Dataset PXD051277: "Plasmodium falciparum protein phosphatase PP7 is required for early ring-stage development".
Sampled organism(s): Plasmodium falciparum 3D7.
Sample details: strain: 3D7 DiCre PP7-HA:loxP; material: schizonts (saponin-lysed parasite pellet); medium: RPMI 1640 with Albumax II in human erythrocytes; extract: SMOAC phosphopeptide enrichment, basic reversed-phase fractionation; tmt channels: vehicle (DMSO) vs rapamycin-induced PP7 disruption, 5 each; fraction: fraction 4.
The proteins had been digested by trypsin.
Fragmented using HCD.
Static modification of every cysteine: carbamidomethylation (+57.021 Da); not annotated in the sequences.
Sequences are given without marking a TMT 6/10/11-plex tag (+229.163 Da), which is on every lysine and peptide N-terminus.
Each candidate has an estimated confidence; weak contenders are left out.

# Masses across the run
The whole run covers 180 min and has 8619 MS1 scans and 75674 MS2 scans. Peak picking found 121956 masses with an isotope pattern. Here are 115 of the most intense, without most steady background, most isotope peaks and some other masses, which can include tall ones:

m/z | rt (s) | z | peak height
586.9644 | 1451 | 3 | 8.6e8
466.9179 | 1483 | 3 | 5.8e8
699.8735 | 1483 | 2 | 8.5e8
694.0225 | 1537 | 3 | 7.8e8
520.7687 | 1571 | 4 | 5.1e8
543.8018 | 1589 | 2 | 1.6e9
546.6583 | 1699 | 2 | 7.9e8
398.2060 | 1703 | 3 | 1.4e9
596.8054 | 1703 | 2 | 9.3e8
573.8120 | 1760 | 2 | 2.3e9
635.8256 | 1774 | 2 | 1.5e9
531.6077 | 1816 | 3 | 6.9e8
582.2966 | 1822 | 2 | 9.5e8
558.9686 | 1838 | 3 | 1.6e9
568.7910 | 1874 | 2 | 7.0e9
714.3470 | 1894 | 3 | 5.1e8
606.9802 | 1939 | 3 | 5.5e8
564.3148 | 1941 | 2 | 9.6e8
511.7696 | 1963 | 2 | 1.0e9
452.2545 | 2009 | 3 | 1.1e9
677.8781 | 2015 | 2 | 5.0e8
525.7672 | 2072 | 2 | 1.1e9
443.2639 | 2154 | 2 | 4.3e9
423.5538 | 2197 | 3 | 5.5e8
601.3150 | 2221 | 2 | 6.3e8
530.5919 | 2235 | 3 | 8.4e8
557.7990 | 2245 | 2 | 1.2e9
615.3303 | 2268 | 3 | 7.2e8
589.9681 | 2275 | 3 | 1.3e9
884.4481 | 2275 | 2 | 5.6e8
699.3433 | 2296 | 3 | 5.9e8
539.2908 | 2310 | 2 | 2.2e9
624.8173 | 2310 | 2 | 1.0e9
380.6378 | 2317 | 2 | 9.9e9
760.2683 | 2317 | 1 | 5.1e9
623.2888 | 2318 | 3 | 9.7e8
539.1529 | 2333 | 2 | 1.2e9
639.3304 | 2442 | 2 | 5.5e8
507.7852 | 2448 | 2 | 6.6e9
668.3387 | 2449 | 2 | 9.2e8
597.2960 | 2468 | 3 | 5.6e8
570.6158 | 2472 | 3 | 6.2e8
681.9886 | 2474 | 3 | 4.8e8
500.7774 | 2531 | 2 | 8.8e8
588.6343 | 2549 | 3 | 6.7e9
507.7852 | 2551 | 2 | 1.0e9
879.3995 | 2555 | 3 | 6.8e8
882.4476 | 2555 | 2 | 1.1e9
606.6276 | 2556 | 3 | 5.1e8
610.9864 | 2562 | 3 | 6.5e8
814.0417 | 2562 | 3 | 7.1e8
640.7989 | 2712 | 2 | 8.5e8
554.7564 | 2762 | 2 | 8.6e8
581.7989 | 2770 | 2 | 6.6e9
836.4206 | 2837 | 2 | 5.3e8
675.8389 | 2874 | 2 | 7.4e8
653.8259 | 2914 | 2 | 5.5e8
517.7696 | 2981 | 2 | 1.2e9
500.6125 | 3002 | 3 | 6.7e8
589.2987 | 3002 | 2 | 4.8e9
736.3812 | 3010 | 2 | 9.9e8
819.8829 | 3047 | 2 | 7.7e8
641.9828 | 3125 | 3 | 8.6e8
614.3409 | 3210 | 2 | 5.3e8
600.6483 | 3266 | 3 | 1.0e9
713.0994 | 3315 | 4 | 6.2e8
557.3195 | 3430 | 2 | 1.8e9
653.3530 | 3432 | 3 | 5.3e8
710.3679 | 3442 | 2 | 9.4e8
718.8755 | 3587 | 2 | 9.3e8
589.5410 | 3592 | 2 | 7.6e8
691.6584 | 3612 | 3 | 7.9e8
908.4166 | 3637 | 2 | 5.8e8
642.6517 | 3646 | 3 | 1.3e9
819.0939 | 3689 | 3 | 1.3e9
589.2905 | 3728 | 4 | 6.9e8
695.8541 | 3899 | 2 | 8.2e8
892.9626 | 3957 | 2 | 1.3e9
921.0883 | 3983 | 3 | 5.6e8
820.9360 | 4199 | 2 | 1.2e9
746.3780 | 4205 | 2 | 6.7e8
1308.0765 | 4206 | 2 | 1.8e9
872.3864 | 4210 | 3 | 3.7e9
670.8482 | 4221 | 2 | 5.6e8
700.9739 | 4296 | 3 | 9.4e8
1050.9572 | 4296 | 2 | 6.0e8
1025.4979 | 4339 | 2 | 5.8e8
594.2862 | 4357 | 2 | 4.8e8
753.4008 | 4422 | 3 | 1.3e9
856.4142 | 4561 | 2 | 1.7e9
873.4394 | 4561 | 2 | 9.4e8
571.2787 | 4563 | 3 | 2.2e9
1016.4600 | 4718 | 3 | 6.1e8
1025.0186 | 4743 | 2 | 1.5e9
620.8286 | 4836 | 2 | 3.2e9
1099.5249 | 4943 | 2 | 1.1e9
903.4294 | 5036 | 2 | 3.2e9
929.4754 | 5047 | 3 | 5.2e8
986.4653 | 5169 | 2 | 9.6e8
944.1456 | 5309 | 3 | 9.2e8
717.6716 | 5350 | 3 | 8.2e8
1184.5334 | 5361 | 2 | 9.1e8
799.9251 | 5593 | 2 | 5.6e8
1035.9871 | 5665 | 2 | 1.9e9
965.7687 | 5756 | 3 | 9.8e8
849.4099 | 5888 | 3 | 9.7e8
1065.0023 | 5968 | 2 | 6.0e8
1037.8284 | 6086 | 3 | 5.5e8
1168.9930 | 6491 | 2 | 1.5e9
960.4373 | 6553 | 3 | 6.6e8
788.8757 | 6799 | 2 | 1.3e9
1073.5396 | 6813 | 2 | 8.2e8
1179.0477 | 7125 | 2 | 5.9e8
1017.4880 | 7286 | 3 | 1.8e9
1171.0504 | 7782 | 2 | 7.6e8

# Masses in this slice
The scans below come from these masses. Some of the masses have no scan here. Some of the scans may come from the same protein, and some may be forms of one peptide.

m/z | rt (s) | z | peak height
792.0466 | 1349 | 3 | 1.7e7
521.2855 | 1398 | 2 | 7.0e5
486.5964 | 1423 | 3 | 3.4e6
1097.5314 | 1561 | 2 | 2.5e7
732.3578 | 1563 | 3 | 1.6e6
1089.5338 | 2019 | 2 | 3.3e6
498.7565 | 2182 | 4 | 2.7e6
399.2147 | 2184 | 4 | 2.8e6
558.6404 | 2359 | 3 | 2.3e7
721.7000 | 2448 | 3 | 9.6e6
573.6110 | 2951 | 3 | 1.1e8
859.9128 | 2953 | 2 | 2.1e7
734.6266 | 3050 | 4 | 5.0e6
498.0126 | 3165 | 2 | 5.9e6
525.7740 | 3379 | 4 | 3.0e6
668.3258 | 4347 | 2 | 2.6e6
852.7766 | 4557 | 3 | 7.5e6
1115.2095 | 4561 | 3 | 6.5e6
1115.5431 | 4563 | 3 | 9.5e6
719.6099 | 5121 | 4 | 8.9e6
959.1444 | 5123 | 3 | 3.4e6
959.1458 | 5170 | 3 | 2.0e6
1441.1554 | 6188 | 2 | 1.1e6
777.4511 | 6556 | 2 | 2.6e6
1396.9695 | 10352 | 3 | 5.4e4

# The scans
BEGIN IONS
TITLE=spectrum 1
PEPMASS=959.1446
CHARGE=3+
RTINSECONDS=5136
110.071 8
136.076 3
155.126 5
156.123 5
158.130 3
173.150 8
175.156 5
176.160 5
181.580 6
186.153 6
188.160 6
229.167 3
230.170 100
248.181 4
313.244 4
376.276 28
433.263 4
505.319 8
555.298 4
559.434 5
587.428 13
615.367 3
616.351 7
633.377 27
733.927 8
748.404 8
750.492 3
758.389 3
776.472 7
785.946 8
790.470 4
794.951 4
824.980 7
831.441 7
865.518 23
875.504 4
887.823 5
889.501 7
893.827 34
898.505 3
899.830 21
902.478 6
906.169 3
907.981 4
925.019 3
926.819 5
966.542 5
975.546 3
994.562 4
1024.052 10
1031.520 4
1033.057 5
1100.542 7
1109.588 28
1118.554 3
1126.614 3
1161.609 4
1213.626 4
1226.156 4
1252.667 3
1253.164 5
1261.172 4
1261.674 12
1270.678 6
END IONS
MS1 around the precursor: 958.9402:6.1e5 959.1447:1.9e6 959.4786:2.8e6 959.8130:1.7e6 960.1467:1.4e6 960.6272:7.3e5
What each peak is: 376.28 y(1); 505.32 y(2); 633.38 y(3); 748.40 y(4); 587.43 b(1); 750.49 b(2); 865.52 b(3); 433.26 b(3)++; 994.56 b(4); 1109.59 b(5); 555.30 b(5)++; 733.93 b(6)++; 790.47 b(7)++; 615.37 y(3)-H2O; 616.35 y(3)-NH3; 831.44 y(5)-H3PO4; 902.48 y(6)-H3PO4; 1031.52 y(7)-H3PO4; 824.98 b(8)-H3PO4++; 889.50 b(9)-H3PO4++; 925.02 b(10)-H3PO4++; 559.43 a(1); 136.08 Y immonium; 230.17 cleaved tag
ID: KYDEDKLS[+79.9663]EAT[+79.9663]DQEK
Certainty: almost certain, 99%
Not ruled out: none close

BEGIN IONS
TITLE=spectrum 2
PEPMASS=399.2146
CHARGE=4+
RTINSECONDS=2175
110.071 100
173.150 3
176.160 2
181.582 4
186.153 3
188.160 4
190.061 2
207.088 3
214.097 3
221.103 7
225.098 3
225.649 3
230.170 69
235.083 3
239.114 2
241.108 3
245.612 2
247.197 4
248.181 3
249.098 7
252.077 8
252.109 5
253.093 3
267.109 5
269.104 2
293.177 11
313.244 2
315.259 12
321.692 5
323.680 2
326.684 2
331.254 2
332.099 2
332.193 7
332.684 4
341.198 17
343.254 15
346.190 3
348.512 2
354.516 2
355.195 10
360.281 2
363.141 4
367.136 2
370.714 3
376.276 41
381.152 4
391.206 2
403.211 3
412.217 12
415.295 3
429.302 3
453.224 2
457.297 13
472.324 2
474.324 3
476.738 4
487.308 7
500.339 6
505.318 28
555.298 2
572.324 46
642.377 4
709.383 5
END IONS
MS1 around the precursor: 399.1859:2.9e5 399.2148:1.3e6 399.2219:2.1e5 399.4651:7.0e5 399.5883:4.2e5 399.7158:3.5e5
What each peak is: 376.28 y(1); 505.32 y(2); 642.38 y(3); 321.69 y(3)++; 343.25 b(1); 457.30 b(2); 572.32 b(3); 709.38 b(4); 355.20 b(4)++; 412.22 b(5)++; 476.74 b(6)++; 487.31 y(2)-H2O; 555.30 b(3)-NH3; 346.19 b(4)-H2O++; 403.21 b(5)-H2O++; 315.26 a(1); 429.30 a(2); 225.10 DH-CO internal; 239.11 EH-CO internal; 249.10 EH-H2O internal; 252.11 HN internal; 253.09 DH internal; 267.11 EH internal; 363.14 HNE-H2O internal; 367.14 NDH internal; 381.15 HNE internal; 110.07 H immonium; 230.17 cleaved tag
ID: INDHNEHEK
Certainty: almost certain, 99%
Not ruled out: none close

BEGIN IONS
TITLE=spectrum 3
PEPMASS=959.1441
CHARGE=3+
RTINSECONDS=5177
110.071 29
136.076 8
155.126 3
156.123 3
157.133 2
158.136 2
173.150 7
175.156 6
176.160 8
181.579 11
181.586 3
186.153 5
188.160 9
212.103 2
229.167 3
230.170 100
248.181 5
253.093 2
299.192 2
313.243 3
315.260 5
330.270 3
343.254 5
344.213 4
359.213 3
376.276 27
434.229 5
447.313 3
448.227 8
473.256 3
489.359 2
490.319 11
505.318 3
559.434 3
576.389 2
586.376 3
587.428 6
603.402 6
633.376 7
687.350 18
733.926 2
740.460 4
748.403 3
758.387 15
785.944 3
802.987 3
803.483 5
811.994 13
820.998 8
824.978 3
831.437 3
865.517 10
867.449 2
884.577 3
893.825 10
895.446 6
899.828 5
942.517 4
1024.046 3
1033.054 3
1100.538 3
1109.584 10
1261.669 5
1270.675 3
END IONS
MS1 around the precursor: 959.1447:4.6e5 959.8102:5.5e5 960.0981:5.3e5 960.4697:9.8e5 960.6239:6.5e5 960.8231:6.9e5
Same precursor as scan 1. Shared peaks include scan 1's b(1), b(3), b(5), b(6)++, y(1), y(2), y(3) and y(4).
What each peak is: 376.28 y(1); 505.32 y(2); 633.38 y(3); 748.40 y(4); 587.43 b(1); 865.52 b(3); 1109.58 b(5); 733.93 b(6)++; 831.44 y(5)-H3PO4; 824.98 b(8)-H3PO4++; 559.43 a(1); 136.08 Y immonium; 230.17 cleaved tag
ID: KYDEDKLS[+79.9663]EAT[+79.9663]DQEK
Certainty: almost certain, 99%
Not ruled out: none close

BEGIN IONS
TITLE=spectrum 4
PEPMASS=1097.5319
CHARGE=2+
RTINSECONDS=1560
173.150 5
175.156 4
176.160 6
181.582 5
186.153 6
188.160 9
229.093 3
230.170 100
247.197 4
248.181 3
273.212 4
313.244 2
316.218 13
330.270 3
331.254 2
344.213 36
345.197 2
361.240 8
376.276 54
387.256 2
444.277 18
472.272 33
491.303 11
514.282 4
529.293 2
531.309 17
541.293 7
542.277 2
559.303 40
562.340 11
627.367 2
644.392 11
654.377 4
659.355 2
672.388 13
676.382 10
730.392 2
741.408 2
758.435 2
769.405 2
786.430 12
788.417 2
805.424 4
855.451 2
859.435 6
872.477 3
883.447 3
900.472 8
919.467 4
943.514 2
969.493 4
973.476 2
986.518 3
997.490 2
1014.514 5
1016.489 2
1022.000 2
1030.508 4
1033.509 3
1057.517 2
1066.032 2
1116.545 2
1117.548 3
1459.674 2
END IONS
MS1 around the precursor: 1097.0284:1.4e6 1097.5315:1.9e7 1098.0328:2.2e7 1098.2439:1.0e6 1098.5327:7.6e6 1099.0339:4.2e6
What each peak is: 376.28 y(1); 491.30 y(2); 562.34 y(3); 676.38 y(4); 805.42 y(5); 919.47 y(6); 1033.51 y(7); 344.21 b(1); 472.27 b(2); 559.30 b(3); 672.39 b(4); 786.43 b(5); 900.47 b(6); 1014.51 b(7); 659.36 y(4)-NH3; 1016.49 y(7)-NH3; 1116.55 y(8)-CH4SO; 541.29 b(3)-H2O; 542.28 b(3)-NH3; 654.38 b(4)-H2O; 769.41 b(5)-NH3; 883.45 b(6)-NH3; 997.49 b(7)-NH3; 316.22 a(1); 444.28 a(2); 531.31 a(3); 644.39 a(4); 758.44 a(5); 872.48 a(6); 986.52 a(7); 229.09 NN internal; 230.17 cleaved tag; 1117.55 y(8)-CH4SO iso1
ID: NQSINNNM[+15.9949]NNENADK
Certainty: almost certain, 99%
Not ruled out: none close

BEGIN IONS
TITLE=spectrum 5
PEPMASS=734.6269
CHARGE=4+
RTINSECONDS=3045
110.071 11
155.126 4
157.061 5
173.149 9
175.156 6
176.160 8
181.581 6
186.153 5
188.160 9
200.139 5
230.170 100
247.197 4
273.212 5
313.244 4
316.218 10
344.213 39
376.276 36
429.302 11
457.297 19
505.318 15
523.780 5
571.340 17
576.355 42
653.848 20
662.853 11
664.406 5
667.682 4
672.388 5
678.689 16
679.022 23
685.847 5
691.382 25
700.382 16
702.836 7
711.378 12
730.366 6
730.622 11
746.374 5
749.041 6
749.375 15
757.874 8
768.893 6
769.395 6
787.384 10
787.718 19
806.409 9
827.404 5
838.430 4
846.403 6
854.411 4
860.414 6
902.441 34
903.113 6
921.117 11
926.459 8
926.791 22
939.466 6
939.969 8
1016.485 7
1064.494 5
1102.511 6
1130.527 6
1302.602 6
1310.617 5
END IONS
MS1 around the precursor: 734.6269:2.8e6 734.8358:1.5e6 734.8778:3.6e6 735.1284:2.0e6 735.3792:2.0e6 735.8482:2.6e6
What each peak is: 376.28 y(1); 505.32 y(2); 576.36 y(3); 691.38 y(4); 806.41 y(5); 1064.49 y(7); 711.38 y(8)++; 768.89 y(9)++; 678.69 y(13)+++; 344.21 b(1); 457.30 b(2); 571.34 b(3); 700.38 b(4); 902.44 b(6); 1016.49 b(7); 1130.53 b(8); 757.87 b(11)++; 667.68 b(13)+++; 749.04 b(15)+++; 787.38 b(16)+++; 838.43 y(10)-NH3++; 316.22 a(1); 429.30 a(2); 672.39 a(4); 730.37 precursor-NH3++++; 230.17 cleaved tag; 679.02 y(13)+++ iso1; 730.62 precursor-NH3++++ iso1; 749.38 b(15)+++ iso1; 769.40 y(9)++ iso1; 787.72 b(16)+++ iso1
ID: NINESDNNIRDKEEDDAEK
Certainty: almost certain, 99%
Not ruled out: none close

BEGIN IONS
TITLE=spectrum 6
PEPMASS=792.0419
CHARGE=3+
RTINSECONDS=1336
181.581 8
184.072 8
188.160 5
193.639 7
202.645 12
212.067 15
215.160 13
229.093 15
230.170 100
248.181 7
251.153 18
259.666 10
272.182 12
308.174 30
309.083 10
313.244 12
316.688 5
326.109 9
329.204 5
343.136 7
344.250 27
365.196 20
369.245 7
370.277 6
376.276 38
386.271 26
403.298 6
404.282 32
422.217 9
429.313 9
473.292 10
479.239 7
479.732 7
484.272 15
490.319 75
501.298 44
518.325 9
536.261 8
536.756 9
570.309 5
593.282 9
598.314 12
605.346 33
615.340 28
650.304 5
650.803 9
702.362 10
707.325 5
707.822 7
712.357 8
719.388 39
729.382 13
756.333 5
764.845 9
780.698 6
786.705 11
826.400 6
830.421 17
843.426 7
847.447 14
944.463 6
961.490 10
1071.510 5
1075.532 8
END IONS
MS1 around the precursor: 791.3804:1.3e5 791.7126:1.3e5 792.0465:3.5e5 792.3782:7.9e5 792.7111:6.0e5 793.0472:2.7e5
What each peak is: no assignments
ID: unidentified

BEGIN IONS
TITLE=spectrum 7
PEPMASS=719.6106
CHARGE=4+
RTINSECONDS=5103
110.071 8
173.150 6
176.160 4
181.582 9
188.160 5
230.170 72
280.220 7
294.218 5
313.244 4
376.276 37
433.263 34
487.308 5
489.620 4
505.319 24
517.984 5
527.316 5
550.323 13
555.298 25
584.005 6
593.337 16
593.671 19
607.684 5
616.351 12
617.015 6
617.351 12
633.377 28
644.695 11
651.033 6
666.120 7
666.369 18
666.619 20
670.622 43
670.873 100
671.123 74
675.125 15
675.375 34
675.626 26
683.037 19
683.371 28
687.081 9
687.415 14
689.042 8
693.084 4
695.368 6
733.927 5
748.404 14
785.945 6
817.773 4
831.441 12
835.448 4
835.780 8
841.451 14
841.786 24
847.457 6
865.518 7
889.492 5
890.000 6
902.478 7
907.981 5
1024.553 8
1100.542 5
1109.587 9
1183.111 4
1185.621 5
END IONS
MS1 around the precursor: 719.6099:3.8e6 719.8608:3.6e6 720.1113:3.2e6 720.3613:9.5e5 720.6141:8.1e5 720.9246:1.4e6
Same neutral mass as scan 1, in a different charge state. The peaks in common include that scan's b(3)++, b(5), b(5)++, b(6)++, y(1), y(2), y(3) and y(4).
What each peak is: 376.28 y(1); 505.32 y(2); 633.38 y(3); 748.40 y(4); 294.22 b(1)++; 865.52 b(3); 433.26 b(3)++; 1109.59 b(5); 555.30 b(5)++; 733.93 b(6)++; 489.62 b(6)+++; 527.32 b(7)+++; 487.31 y(2)-H2O; 616.35 y(3)-NH3; 831.44 y(5)-H3PO4; 902.48 y(6)-H3PO4; 230.17 cleaved tag
ID: KYDEDKLS[+79.9663]EAT[+79.9663]DQEK
Certainty: almost certain, 99%
Not ruled out: none close

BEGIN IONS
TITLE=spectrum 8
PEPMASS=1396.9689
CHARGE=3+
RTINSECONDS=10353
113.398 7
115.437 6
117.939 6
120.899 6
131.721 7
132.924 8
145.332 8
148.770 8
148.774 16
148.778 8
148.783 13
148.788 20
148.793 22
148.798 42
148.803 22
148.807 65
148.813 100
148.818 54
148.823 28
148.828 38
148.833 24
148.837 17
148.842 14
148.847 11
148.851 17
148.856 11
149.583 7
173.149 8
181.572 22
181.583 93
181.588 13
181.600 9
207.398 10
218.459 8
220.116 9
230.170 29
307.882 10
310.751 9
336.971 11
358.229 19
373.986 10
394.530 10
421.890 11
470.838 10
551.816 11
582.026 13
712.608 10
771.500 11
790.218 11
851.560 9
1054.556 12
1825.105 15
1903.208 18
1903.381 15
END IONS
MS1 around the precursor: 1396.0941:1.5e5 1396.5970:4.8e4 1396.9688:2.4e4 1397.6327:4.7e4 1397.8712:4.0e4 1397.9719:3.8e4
What each peak is: no assignments
ID: no confident match

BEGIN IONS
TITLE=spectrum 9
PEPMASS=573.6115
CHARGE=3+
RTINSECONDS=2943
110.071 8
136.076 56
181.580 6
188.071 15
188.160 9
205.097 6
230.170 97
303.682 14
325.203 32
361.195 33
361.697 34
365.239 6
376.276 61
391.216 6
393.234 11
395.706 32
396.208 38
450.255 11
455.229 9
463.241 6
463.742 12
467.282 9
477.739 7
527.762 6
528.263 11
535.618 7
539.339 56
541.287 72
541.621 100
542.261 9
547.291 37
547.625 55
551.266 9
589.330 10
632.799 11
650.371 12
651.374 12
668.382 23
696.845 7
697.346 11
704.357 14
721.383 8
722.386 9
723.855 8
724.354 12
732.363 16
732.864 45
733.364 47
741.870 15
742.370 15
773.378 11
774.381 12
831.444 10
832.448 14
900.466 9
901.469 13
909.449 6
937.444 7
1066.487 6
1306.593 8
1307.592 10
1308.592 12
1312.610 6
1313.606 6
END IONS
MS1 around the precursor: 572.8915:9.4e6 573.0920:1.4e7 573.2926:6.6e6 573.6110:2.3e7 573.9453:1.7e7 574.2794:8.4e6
What each peak is: 376.28 y(1); 539.34 y(2); 668.38 y(3); 831.44 y(4); 393.23 b(1); 450.26 b(2); 303.68 b(3)++; 721.38 b(4); 361.20 b(4)++; 650.37 y(3)-H2O; 900.47 y(5)-H3PO4; 1308.59 y(8)-H2O; 589.33 b(3)-NH3; 704.36 b(4)-NH3; 395.71 b(5)-H3PO4++; 365.24 a(1); 136.08 Y immonium; 230.17 cleaved tag
ID: YGRDS[+79.9663]YEYK
Certainty: almost certain, 99%
Not ruled out: none close

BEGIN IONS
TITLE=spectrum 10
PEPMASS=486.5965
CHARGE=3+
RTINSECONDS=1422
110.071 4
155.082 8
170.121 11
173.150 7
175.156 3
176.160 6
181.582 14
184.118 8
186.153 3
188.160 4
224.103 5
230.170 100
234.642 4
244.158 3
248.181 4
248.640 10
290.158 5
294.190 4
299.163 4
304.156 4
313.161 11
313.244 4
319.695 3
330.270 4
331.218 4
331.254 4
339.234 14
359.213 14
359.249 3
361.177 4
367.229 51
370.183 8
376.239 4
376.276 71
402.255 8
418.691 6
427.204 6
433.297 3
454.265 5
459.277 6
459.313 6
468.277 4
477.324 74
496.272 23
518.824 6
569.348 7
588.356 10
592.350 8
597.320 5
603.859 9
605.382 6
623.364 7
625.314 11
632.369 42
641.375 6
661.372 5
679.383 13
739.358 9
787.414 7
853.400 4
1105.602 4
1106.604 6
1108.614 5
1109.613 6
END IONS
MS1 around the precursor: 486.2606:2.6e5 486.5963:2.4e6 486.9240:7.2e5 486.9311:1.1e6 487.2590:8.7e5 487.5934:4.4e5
What each peak is: 376.28 y(1); 477.32 y(2); 605.38 y(3); 367.23 b(1); 184.12 b(1)++; 496.27 b(2); 248.64 b(2)++; 625.31 b(3); 313.16 b(3)++; 739.36 b(4); 370.18 b(4)++; 853.40 b(5); 427.20 b(5)++; 359.25 y(1)-NH3; 459.31 y(2)-H2O; 588.36 y(3)-NH3; 294.19 y(3)-H2O++; 304.16 b(3)-H2O++; 361.18 b(4)-H2O++; 418.69 b(5)-NH3++; 339.23 a(1); 468.28 a(2); 597.32 a(3); 110.07 H immonium; 230.17 cleaved tag
ID: HEENNQTK
Certainty: almost certain, 99%
Not ruled out: none close

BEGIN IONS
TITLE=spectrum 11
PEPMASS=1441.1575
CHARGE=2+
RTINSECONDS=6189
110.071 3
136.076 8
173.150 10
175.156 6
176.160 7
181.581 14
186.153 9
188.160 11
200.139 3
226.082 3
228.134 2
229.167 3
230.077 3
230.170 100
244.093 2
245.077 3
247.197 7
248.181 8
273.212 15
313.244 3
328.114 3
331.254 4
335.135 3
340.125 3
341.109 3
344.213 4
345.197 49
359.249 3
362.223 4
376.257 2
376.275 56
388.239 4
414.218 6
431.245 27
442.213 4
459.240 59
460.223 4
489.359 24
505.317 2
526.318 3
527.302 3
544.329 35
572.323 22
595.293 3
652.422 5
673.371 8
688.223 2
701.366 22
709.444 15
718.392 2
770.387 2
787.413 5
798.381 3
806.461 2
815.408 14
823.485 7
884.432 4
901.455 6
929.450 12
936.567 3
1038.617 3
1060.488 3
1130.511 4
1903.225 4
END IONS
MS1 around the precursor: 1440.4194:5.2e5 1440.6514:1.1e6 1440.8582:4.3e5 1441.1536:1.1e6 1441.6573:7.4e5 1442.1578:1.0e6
What each peak is: 376.28 y(1); 489.36 y(2); 652.42 y(3); 709.44 y(4); 823.49 y(5); 936.57 y(6); 345.20 b(1); 459.24 b(2); 572.32 b(3); 701.37 b(4); 815.41 b(5); 929.45 b(6); 1060.49 b(7); 359.25 y(1)-NH3; 806.46 y(5)-NH3; 442.21 b(2)-NH3; 798.38 b(5)-NH3; 431.25 a(2); 544.33 a(3); 673.37 a(4); 787.41 a(5); 901.46 a(6); 200.14 NI-CO internal; 226.08 EN-H2O internal; 228.13 NI internal; 230.08 ND internal; 244.09 EN internal; 245.08 DE internal; 335.14 NGY internal; 136.08 Y immonium; 230.17 cleaved tag
ID: DNIENNMSEENDET[+79.9663]LNGYIK selected as M+1
Certainty: more likely than not, 70%
Not ruled out: DNIENNMS[+79.9663]EENDETLNGYIK selected as M+1 (less likely, 30%)
The fragments leave the site open.

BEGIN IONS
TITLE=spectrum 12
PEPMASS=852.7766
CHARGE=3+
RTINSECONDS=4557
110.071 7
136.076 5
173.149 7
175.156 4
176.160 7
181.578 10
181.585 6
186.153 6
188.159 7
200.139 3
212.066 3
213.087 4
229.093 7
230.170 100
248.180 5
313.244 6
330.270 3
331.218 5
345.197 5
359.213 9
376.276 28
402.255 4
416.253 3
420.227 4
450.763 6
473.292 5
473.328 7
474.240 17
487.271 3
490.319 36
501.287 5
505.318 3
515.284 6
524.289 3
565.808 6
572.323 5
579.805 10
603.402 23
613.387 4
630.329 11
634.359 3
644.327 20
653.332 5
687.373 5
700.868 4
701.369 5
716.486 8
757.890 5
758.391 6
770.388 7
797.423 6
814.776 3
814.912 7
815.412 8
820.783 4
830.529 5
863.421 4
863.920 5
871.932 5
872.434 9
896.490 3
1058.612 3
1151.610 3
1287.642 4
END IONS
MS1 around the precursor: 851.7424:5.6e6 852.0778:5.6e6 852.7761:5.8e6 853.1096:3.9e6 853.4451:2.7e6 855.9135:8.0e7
What each peak is: 376.28 y(1); 490.32 y(2); 603.40 y(3); 716.49 y(4); 830.53 y(5); 1058.61 y(7); 863.42 y(12)++; 359.21 b(1); 474.24 b(2); 416.25 b(3)++; 473.29 y(2)-NH3; 450.76 b(4)-H3PO4++; 515.28 b(5)-H3PO4++; 579.81 b(6)-H3PO4++; 1287.64 b(7)-H3PO4; 644.33 b(7)-H3PO4++; 700.87 b(8)-H3PO4++; 757.89 b(9)-H3PO4++; 814.91 b(10)-H3PO4++; 871.93 b(11)-H3PO4++; 331.22 a(1); 230.17 cleaved tag; 701.37 b(8)-H3PO4++ iso1; 758.39 b(9)-H3PO4++ iso1; 815.41 b(10)-H3PO4++ iso1; 863.92 y(12)++ iso1; 872.43 b(11)-H3PO4++ iso1
ID: EDKS[+79.9663]EEEINNNLINK
Certainty: almost certain, 99%
Not ruled out: none close

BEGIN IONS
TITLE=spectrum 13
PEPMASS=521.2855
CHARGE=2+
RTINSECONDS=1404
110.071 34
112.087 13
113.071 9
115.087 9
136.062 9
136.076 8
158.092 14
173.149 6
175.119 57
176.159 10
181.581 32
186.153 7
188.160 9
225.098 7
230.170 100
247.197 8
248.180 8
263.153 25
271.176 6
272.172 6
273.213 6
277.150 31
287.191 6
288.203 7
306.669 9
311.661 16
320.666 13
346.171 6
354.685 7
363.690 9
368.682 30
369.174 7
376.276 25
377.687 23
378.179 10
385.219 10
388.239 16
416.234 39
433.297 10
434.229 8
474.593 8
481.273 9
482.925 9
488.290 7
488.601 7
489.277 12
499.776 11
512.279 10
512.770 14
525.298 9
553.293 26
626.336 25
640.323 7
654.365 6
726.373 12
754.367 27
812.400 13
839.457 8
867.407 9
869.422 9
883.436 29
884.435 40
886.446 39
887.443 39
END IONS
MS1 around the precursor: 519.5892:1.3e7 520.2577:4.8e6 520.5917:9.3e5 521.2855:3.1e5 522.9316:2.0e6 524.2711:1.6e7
What each peak is: 175.12 y(1); 288.20 y(2); 489.28 y(4); 626.34 y(5); 287.19 b(1); 416.23 b(2); 553.29 b(3); 640.32 b(4); 320.67 b(4)++; 754.37 b(5); 377.69 b(5)++; 434.23 b(6)++; 158.09 y(1)-NH3; 271.18 y(2)-NH3; 385.22 y(3)-NH3; 311.66 b(4)-H2O++; 368.68 b(5)-H2O++; 369.17 b(5)-NH3++; 388.24 a(2); 525.30 a(3); 726.37 a(5); 512.28 precursor-H2O++; 512.77 precursor-NH3++; 110.07 H immonium; 112.09 R-NH3 immonium; 230.17 cleaved tag
ID: GEHSNLR
Certainty: almost certain, 99%
Not ruled out: none close

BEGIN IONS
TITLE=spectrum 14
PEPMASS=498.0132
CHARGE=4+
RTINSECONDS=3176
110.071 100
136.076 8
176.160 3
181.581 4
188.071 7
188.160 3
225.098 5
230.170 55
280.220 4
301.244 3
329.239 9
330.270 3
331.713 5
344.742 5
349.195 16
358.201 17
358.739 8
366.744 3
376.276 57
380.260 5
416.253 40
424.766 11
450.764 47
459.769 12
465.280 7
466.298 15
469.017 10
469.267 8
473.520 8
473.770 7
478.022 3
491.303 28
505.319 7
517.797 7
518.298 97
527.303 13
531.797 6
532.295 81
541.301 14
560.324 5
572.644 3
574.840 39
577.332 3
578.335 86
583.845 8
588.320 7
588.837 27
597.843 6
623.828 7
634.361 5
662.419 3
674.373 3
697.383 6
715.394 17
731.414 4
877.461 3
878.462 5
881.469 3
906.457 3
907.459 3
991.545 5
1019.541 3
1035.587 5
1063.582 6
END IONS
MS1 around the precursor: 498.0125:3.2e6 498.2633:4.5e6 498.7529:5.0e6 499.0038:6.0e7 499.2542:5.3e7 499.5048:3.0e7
What each peak is: 376.28 y(1); 491.30 y(2); 578.34 y(3); 715.39 y(4); 358.20 y(4)++; 991.55 y(6); 358.74 b(2)++; 416.25 b(3)++; 560.32 y(3)-H2O; 697.38 y(4)-H2O; 349.20 y(4)-H2O++; 450.76 b(4)-H3PO4++; 1063.58 b(5)-H3PO4; 532.30 b(5)-H3PO4++; 588.84 b(6)-H3PO4++; 473.52 precursor-H3PO4++++; 225.10 HS internal; 110.07 H immonium; 136.08 Y immonium; 230.17 cleaved tag; 473.77 precursor-H3PO4++++ iso1
ID: KEDS[+79.9663]YIHSDK
Certainty: almost certain, 99%
Not ruled out: none close

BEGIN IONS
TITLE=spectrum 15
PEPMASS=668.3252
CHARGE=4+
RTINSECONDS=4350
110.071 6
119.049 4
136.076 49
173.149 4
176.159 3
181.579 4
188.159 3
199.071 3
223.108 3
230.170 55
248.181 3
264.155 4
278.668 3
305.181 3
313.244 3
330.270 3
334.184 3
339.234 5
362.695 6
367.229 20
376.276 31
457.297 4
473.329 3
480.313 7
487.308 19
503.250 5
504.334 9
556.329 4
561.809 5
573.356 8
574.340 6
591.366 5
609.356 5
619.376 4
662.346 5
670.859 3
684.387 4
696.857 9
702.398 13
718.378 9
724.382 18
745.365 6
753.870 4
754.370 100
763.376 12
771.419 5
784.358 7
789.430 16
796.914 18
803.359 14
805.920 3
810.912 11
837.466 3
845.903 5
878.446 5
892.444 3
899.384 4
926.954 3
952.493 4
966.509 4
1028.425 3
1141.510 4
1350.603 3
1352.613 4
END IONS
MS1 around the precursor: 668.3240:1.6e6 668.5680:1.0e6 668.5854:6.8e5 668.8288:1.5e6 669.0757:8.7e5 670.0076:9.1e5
What each peak is: no assignments
ID: no confident match

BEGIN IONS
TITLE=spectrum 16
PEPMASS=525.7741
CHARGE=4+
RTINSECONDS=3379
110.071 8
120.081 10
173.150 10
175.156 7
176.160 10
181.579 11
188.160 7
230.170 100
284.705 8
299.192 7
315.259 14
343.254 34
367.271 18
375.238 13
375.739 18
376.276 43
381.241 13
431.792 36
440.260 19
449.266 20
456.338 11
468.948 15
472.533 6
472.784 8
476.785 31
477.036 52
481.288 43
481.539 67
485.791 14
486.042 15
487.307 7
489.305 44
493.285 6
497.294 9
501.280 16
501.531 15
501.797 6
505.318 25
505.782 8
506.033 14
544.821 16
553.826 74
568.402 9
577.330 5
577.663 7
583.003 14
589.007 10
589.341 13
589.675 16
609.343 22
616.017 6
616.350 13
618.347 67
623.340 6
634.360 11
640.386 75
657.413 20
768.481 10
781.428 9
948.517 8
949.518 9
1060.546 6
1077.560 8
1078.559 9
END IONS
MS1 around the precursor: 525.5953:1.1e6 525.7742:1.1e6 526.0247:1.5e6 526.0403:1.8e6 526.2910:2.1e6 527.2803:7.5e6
What each peak is: no assignments
ID: unknown

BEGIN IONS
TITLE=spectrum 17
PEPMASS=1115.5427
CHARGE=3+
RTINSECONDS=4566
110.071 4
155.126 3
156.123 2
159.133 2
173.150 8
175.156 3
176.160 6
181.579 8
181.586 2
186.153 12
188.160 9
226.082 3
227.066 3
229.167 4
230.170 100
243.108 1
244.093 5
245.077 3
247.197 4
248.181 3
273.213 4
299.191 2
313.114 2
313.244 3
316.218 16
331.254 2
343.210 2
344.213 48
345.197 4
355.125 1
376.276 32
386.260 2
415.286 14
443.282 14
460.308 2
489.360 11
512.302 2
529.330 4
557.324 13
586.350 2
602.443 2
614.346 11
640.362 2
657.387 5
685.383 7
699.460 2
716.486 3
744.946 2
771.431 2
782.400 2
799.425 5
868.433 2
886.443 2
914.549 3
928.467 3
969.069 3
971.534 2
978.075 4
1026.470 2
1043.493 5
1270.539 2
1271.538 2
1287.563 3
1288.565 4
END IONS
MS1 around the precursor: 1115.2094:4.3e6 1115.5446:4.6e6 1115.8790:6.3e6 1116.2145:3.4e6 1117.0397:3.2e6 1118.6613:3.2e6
What each peak is: 376.28 y(1); 489.36 y(2); 602.44 y(3); 716.49 y(4); 344.21 b(1); 443.28 b(2); 557.32 b(3); 614.35 b(4); 685.38 b(5); 799.43 b(6); 928.47 b(7); 1043.49 b(8); 1287.56 b(10); 699.46 y(4)-NH3; 914.55 y(6)-H3PO4; 782.40 b(6)-NH3; 1026.47 b(8)-NH3; 1270.54 b(10)-NH3; 316.22 a(1); 415.29 a(2); 529.33 a(3); 586.35 a(4); 657.39 a(5); 771.43 a(6); 226.08 NE-H2O internal; 227.07 ED-H2O internal; 243.11 NGA internal; 244.09 NE internal; 245.08 ED internal; 230.17 cleaved tag; 1271.54 b(10)-NH3 iso1; 1288.57 b(10) iso1
ID: NVNGANEDEDQIDDESKS[+79.9663]ENIIK selected as M+1
Certainty: more likely than not, 75%
Not ruled out: NVNGANEDEDQIDDES[+79.9663]KSENIIK selected as M+1 (less likely, 20%)
The fragments leave the site open.

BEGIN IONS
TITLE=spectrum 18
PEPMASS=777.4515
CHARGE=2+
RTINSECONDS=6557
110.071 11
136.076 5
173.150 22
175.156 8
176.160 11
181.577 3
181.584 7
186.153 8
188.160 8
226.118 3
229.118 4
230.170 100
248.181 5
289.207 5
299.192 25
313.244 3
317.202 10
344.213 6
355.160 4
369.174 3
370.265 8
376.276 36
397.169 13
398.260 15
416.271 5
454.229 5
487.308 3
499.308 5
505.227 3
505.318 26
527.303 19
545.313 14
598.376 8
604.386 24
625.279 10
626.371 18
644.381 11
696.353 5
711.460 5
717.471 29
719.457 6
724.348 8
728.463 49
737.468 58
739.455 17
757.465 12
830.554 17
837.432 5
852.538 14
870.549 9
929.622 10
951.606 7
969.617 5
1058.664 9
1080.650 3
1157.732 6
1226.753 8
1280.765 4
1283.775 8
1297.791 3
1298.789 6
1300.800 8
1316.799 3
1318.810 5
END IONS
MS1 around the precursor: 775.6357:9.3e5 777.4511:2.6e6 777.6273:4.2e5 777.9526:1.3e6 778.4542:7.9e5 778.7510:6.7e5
What each peak is: 376.28 y(1); 717.47 y(4); 830.55 y(5); 929.62 y(6); 1157.73 y(8); 397.17 b(1); 625.28 b(3); 724.35 b(4); 837.43 b(5); 527.30 b(3)-H3PO4; 626.37 b(4)-H3PO4; 739.46 b(5)-H3PO4; 1080.65 b(8)-H3PO4; 369.17 a(1); 696.35 a(4); 728.46 precursor-H3PO4++; 230.17 cleaved tag
ID: S[+79.9663]DIVLDLIK
Certainty: about even, 45%
Not ruled out: none close

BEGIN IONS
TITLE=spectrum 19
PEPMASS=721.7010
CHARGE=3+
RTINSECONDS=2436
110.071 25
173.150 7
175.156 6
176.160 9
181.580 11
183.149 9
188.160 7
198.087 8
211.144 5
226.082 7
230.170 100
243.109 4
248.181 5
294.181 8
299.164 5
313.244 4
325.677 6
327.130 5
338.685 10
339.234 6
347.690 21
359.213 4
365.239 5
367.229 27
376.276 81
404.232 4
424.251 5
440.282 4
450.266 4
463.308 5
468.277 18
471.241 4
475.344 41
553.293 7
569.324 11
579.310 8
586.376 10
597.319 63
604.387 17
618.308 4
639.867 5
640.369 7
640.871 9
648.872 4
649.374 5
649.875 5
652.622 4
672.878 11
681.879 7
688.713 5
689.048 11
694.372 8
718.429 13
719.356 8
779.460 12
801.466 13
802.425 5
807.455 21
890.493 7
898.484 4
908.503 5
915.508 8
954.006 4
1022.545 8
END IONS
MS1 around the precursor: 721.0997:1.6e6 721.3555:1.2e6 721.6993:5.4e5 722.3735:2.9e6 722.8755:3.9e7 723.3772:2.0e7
What each peak is: 376.28 y(1); 475.34 y(2); 604.39 y(3); 718.43 y(4); 367.23 b(1); 468.28 b(2); 597.32 b(3); 299.16 b(3)++; 694.37 b(4); 347.69 b(4)++; 807.46 b(5); 404.23 b(5)++; 908.50 b(6); 1022.55 b(7); 586.38 y(3)-H2O; 294.18 y(3)-NH3++; 801.47 y(5)-H3PO4; 915.51 y(6)-H3PO4; 450.27 b(2)-H2O; 579.31 b(3)-H2O; 338.69 b(4)-H2O++; 890.49 b(6)-H2O; 339.23 a(1); 440.28 a(2); 569.32 a(3); 779.46 a(5); 689.05 precursor-H3PO4+++; 183.15 PL-CO internal; 211.14 PL internal; 243.11 NQ internal; 110.07 H immonium; 230.17 cleaved tag
ID: HTEPLTNQNT[+79.9663]NEVK
Certainty: almost certain, 99%
Not ruled out: none close

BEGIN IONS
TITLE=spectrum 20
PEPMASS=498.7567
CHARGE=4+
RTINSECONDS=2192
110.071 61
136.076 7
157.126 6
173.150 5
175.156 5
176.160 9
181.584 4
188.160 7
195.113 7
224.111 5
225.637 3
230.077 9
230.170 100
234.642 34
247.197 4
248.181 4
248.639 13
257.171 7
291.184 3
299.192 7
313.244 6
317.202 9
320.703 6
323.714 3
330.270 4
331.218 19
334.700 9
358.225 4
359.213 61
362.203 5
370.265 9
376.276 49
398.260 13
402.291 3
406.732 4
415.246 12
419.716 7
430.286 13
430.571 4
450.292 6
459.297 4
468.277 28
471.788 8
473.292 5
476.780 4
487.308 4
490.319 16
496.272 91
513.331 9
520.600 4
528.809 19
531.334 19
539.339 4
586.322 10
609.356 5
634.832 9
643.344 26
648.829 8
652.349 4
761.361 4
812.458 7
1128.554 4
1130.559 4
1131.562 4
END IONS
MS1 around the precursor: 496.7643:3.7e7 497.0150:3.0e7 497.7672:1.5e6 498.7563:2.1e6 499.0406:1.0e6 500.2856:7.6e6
What each peak is: 376.28 y(1); 490.32 y(2); 323.71 y(3)++; 359.21 b(1); 496.27 b(2); 248.64 b(2)++; 609.36 b(3); 362.20 b(4)++; 419.72 b(5)++; 473.29 y(2)-NH3; 358.23 y(4)-H3PO4++; 415.25 y(5)-H3PO4++; 471.79 y(6)-H3PO4++; 528.81 y(7)-H3PO4++; 586.32 y(8)-H3PO4++; 643.34 y(9)-H3PO4++; 331.22 a(1); 468.28 a(2); 230.08 ND internal; 110.07 H immonium; 230.17 cleaved tag
ID: EHINDNINS[+79.9663]RNK
Certainty: almost certain, 99%
Not ruled out: none close

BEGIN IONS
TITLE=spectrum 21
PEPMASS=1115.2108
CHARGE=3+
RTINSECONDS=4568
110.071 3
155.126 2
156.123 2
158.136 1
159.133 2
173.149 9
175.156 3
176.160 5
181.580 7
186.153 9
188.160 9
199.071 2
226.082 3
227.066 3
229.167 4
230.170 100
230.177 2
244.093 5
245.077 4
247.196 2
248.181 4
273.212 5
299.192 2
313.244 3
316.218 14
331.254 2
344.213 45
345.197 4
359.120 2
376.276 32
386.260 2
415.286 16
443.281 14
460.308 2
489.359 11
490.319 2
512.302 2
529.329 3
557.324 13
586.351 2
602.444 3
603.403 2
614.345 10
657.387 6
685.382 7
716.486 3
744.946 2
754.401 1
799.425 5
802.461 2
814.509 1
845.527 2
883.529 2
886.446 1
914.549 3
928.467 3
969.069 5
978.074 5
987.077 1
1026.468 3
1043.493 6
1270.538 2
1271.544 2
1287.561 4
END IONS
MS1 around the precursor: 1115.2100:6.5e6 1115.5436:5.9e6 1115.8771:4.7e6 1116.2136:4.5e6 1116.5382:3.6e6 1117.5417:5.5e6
What each peak is: 376.28 y(1); 489.36 y(2); 602.44 y(3); 716.49 y(4); 845.53 y(5); 344.21 b(1); 443.28 b(2); 557.32 b(3); 614.35 b(4); 685.38 b(5); 799.43 b(6); 928.47 b(7); 1043.49 b(8); 1287.56 b(10); 914.55 y(6)-H3PO4; 1026.47 b(8)-NH3; 1270.54 b(10)-NH3; 316.22 a(1); 415.29 a(2); 529.33 a(3); 586.35 a(4); 657.39 a(5); 226.08 NE-H2O internal; 227.07 ED-H2O internal; 244.09 NE internal; 245.08 ED internal; 359.12 NED internal; 230.17 cleaved tag; 1271.54 b(10)-NH3 iso1
ID: NVNGANEDEDQIDDESKS[+79.9663]ENIIK
Certainty: more likely than not, 75%
Not ruled out: NVNGANEDEDQIDDES[+79.9663]KSENIIK (less likely, 20%)
The fragments leave the site open.

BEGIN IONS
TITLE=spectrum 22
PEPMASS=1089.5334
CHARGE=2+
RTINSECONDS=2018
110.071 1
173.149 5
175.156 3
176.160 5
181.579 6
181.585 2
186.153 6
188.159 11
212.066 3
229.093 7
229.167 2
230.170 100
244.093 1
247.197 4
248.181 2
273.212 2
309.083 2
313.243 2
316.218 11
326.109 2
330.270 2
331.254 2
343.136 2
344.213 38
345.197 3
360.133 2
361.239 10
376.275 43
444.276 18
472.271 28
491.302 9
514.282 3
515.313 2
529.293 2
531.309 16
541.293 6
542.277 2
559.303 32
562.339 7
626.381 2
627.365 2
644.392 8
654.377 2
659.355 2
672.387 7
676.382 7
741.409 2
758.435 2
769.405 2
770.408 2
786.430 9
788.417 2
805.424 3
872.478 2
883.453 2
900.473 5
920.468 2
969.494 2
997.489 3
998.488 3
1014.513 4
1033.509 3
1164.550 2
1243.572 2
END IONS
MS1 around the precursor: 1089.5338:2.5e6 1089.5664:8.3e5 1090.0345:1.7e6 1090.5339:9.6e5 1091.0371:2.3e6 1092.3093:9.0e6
Against scan 4, the neutral mass is about 16.00 Da lighter. Shared peaks include that scan's b(6), b(7), y(1), y(2), y(3), y(4), y(5) and y(7).
What each peak is: 376.28 y(1); 491.30 y(2); 562.34 y(3); 676.38 y(4); 805.42 y(5); 1033.51 y(7); 1164.55 y(8); 344.21 b(1); 472.27 b(2); 559.30 b(3); 672.39 b(4); 786.43 b(5); 900.47 b(6); 1014.51 b(7); 659.36 y(4)-NH3; 541.29 b(3)-H2O; 542.28 b(3)-NH3; 654.38 b(4)-H2O; 769.41 b(5)-NH3; 883.45 b(6)-NH3; 997.49 b(7)-NH3; 316.22 a(1); 444.28 a(2); 531.31 a(3); 644.39 a(4); 758.44 a(5); 872.48 a(6); 229.09 NN internal; 244.09 NE internal; 343.14 NNN internal; 360.13 NNM internal; 230.17 cleaved tag; 998.49 b(7)-NH3 iso1
ID: NQSINNNMNNENADK
Certainty: almost certain, 99%
Not ruled out: none close

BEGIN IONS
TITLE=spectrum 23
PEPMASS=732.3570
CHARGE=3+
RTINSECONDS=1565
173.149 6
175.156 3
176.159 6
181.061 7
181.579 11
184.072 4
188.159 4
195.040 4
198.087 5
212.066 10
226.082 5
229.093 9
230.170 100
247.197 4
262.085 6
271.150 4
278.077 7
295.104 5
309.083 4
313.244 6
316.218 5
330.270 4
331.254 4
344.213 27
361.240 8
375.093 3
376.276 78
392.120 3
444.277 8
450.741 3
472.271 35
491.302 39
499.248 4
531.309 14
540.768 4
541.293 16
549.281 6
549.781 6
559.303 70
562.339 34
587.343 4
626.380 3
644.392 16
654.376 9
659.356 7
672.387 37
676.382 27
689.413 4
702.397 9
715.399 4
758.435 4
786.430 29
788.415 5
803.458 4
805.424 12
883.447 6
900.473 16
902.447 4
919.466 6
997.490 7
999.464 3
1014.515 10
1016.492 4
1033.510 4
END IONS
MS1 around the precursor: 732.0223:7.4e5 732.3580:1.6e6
What each peak is: 376.28 y(1); 491.30 y(2); 562.34 y(3); 676.38 y(4); 805.42 y(5); 919.47 y(6); 1033.51 y(7); 344.21 b(1); 472.27 b(2); 559.30 b(3); 672.39 b(4); 786.43 b(5); 900.47 b(6); 1014.52 b(7); 659.36 y(4)-NH3; 902.45 y(6)-NH3; 1016.49 y(7)-NH3; 541.29 b(3)-H2O; 654.38 b(4)-H2O; 883.45 b(6)-NH3; 997.49 b(7)-NH3; 316.22 a(1); 444.28 a(2); 531.31 a(3); 644.39 a(4); 758.44 a(5); 229.09 NN internal; 262.09 NM[+15.9949] internal; 230.17 cleaved tag
ID: NQSINNNM[+15.9949]NNENADK selected as M+1
Certainty: almost certain, 99%
Not ruled out: none close

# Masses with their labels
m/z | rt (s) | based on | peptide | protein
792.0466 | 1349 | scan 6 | not assigned | -
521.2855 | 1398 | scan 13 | GEHSNLR | Rhoptry neck protein 4 (Q8IIK5)
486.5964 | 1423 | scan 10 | HEENNQTK | Rhoptry neck protein 4 (Q8IIK5)
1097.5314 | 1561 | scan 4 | NQSINNNM[+15.9949]NNENADK | Rhoptry neck protein 4 (Q8IIK5)
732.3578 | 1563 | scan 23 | NQSINNNM[+15.9949]NNENADK selected as M+1 | Rhoptry neck protein 4 (Q8IIK5)
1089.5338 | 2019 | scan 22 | NQSINNNMNNENADK | Rhoptry neck protein 4 (Q8IIK5)
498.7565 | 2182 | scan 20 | EHINDNINS[+79.9663]RNK | Uncharacterized protein (Q8IEL1)
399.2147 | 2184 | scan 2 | INDHNEHEK | Rhoptry neck protein 4 (Q8IIK5)
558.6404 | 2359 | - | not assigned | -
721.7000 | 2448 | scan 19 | HTEPLTNQNT[+79.9663]NEVK | Rhoptry neck protein 4 (Q8IIK5)
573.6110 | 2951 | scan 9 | YGRDS[+79.9663]YEYK | Uncharacterized protein (Q8IEL1)
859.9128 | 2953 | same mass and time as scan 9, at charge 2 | YGRDS[+79.9663]YEYK | Uncharacterized protein (Q8IEL1)
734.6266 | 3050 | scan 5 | NINESDNNIRDKEEDDAEK | Rhoptry neck protein 4 (Q8IIK5)
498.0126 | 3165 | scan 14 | KEDS[+79.9663]YIHSDK | Uncharacterized protein (Q8IEL1)
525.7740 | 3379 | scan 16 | not assigned | -
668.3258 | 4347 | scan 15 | not assigned | -
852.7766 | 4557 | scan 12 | EDKS[+79.9663]EEEINNNLINK | Uncharacterized protein (Q8IEL1)
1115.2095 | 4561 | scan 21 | NVNGANEDEDQIDDESKS[+79.9663]ENIIK (site uncertain) | tRNA m5C-methyltransferase, putative (Q8IC28)
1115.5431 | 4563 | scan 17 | NVNGANEDEDQIDDESKS[+79.9663]ENIIK selected as M+1 (site uncertain) | tRNA m5C-methyltransferase, putative (Q8IC28)
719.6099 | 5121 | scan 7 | KYDEDKLS[+79.9663]EAT[+79.9663]DQEK | Uncharacterized protein (Q8IEL1)
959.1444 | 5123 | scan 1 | KYDEDKLS[+79.9663]EAT[+79.9663]DQEK | Uncharacterized protein (Q8IEL1)
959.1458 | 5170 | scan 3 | KYDEDKLS[+79.9663]EAT[+79.9663]DQEK | Uncharacterized protein (Q8IEL1)
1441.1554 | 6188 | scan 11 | DNIENNMSEENDET[+79.9663]LNGYIK selected as M+1 (site uncertain) | tRNA m5C-methyltransferase, putative (Q8IC28)
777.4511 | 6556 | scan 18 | S[+79.9663]DIVLDLIK (only a guess) | -
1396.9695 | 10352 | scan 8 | not assigned | -

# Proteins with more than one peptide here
- Scans 1, 3, 7, 9, 12, 14 and 20: 5 peptides of Uncharacterized protein (PF3D7_1310400, Q8IEL1). These scans cover residues 6-14, 18-27, 29-43, 86-97 and 184-198 of its 1135 residues.
- Scans 2, 4, 5, 10, 13, 19, 22 and 23: 6 peptides of Rhoptry neck protein 4 (PF3D7_1116000, Q8IIK5). These scans cover residues 143-150, 159-181, 205-219, 704-710 and 1177-1195 of its 1201 residues.
- Scans 11, 17 and 21: 2 peptides of tRNA m5C-methyltransferase, putative (PF3D7_0704200, Q8IC28). These scans cover residues 667-689 and 1001-1020 of its 1193 residues.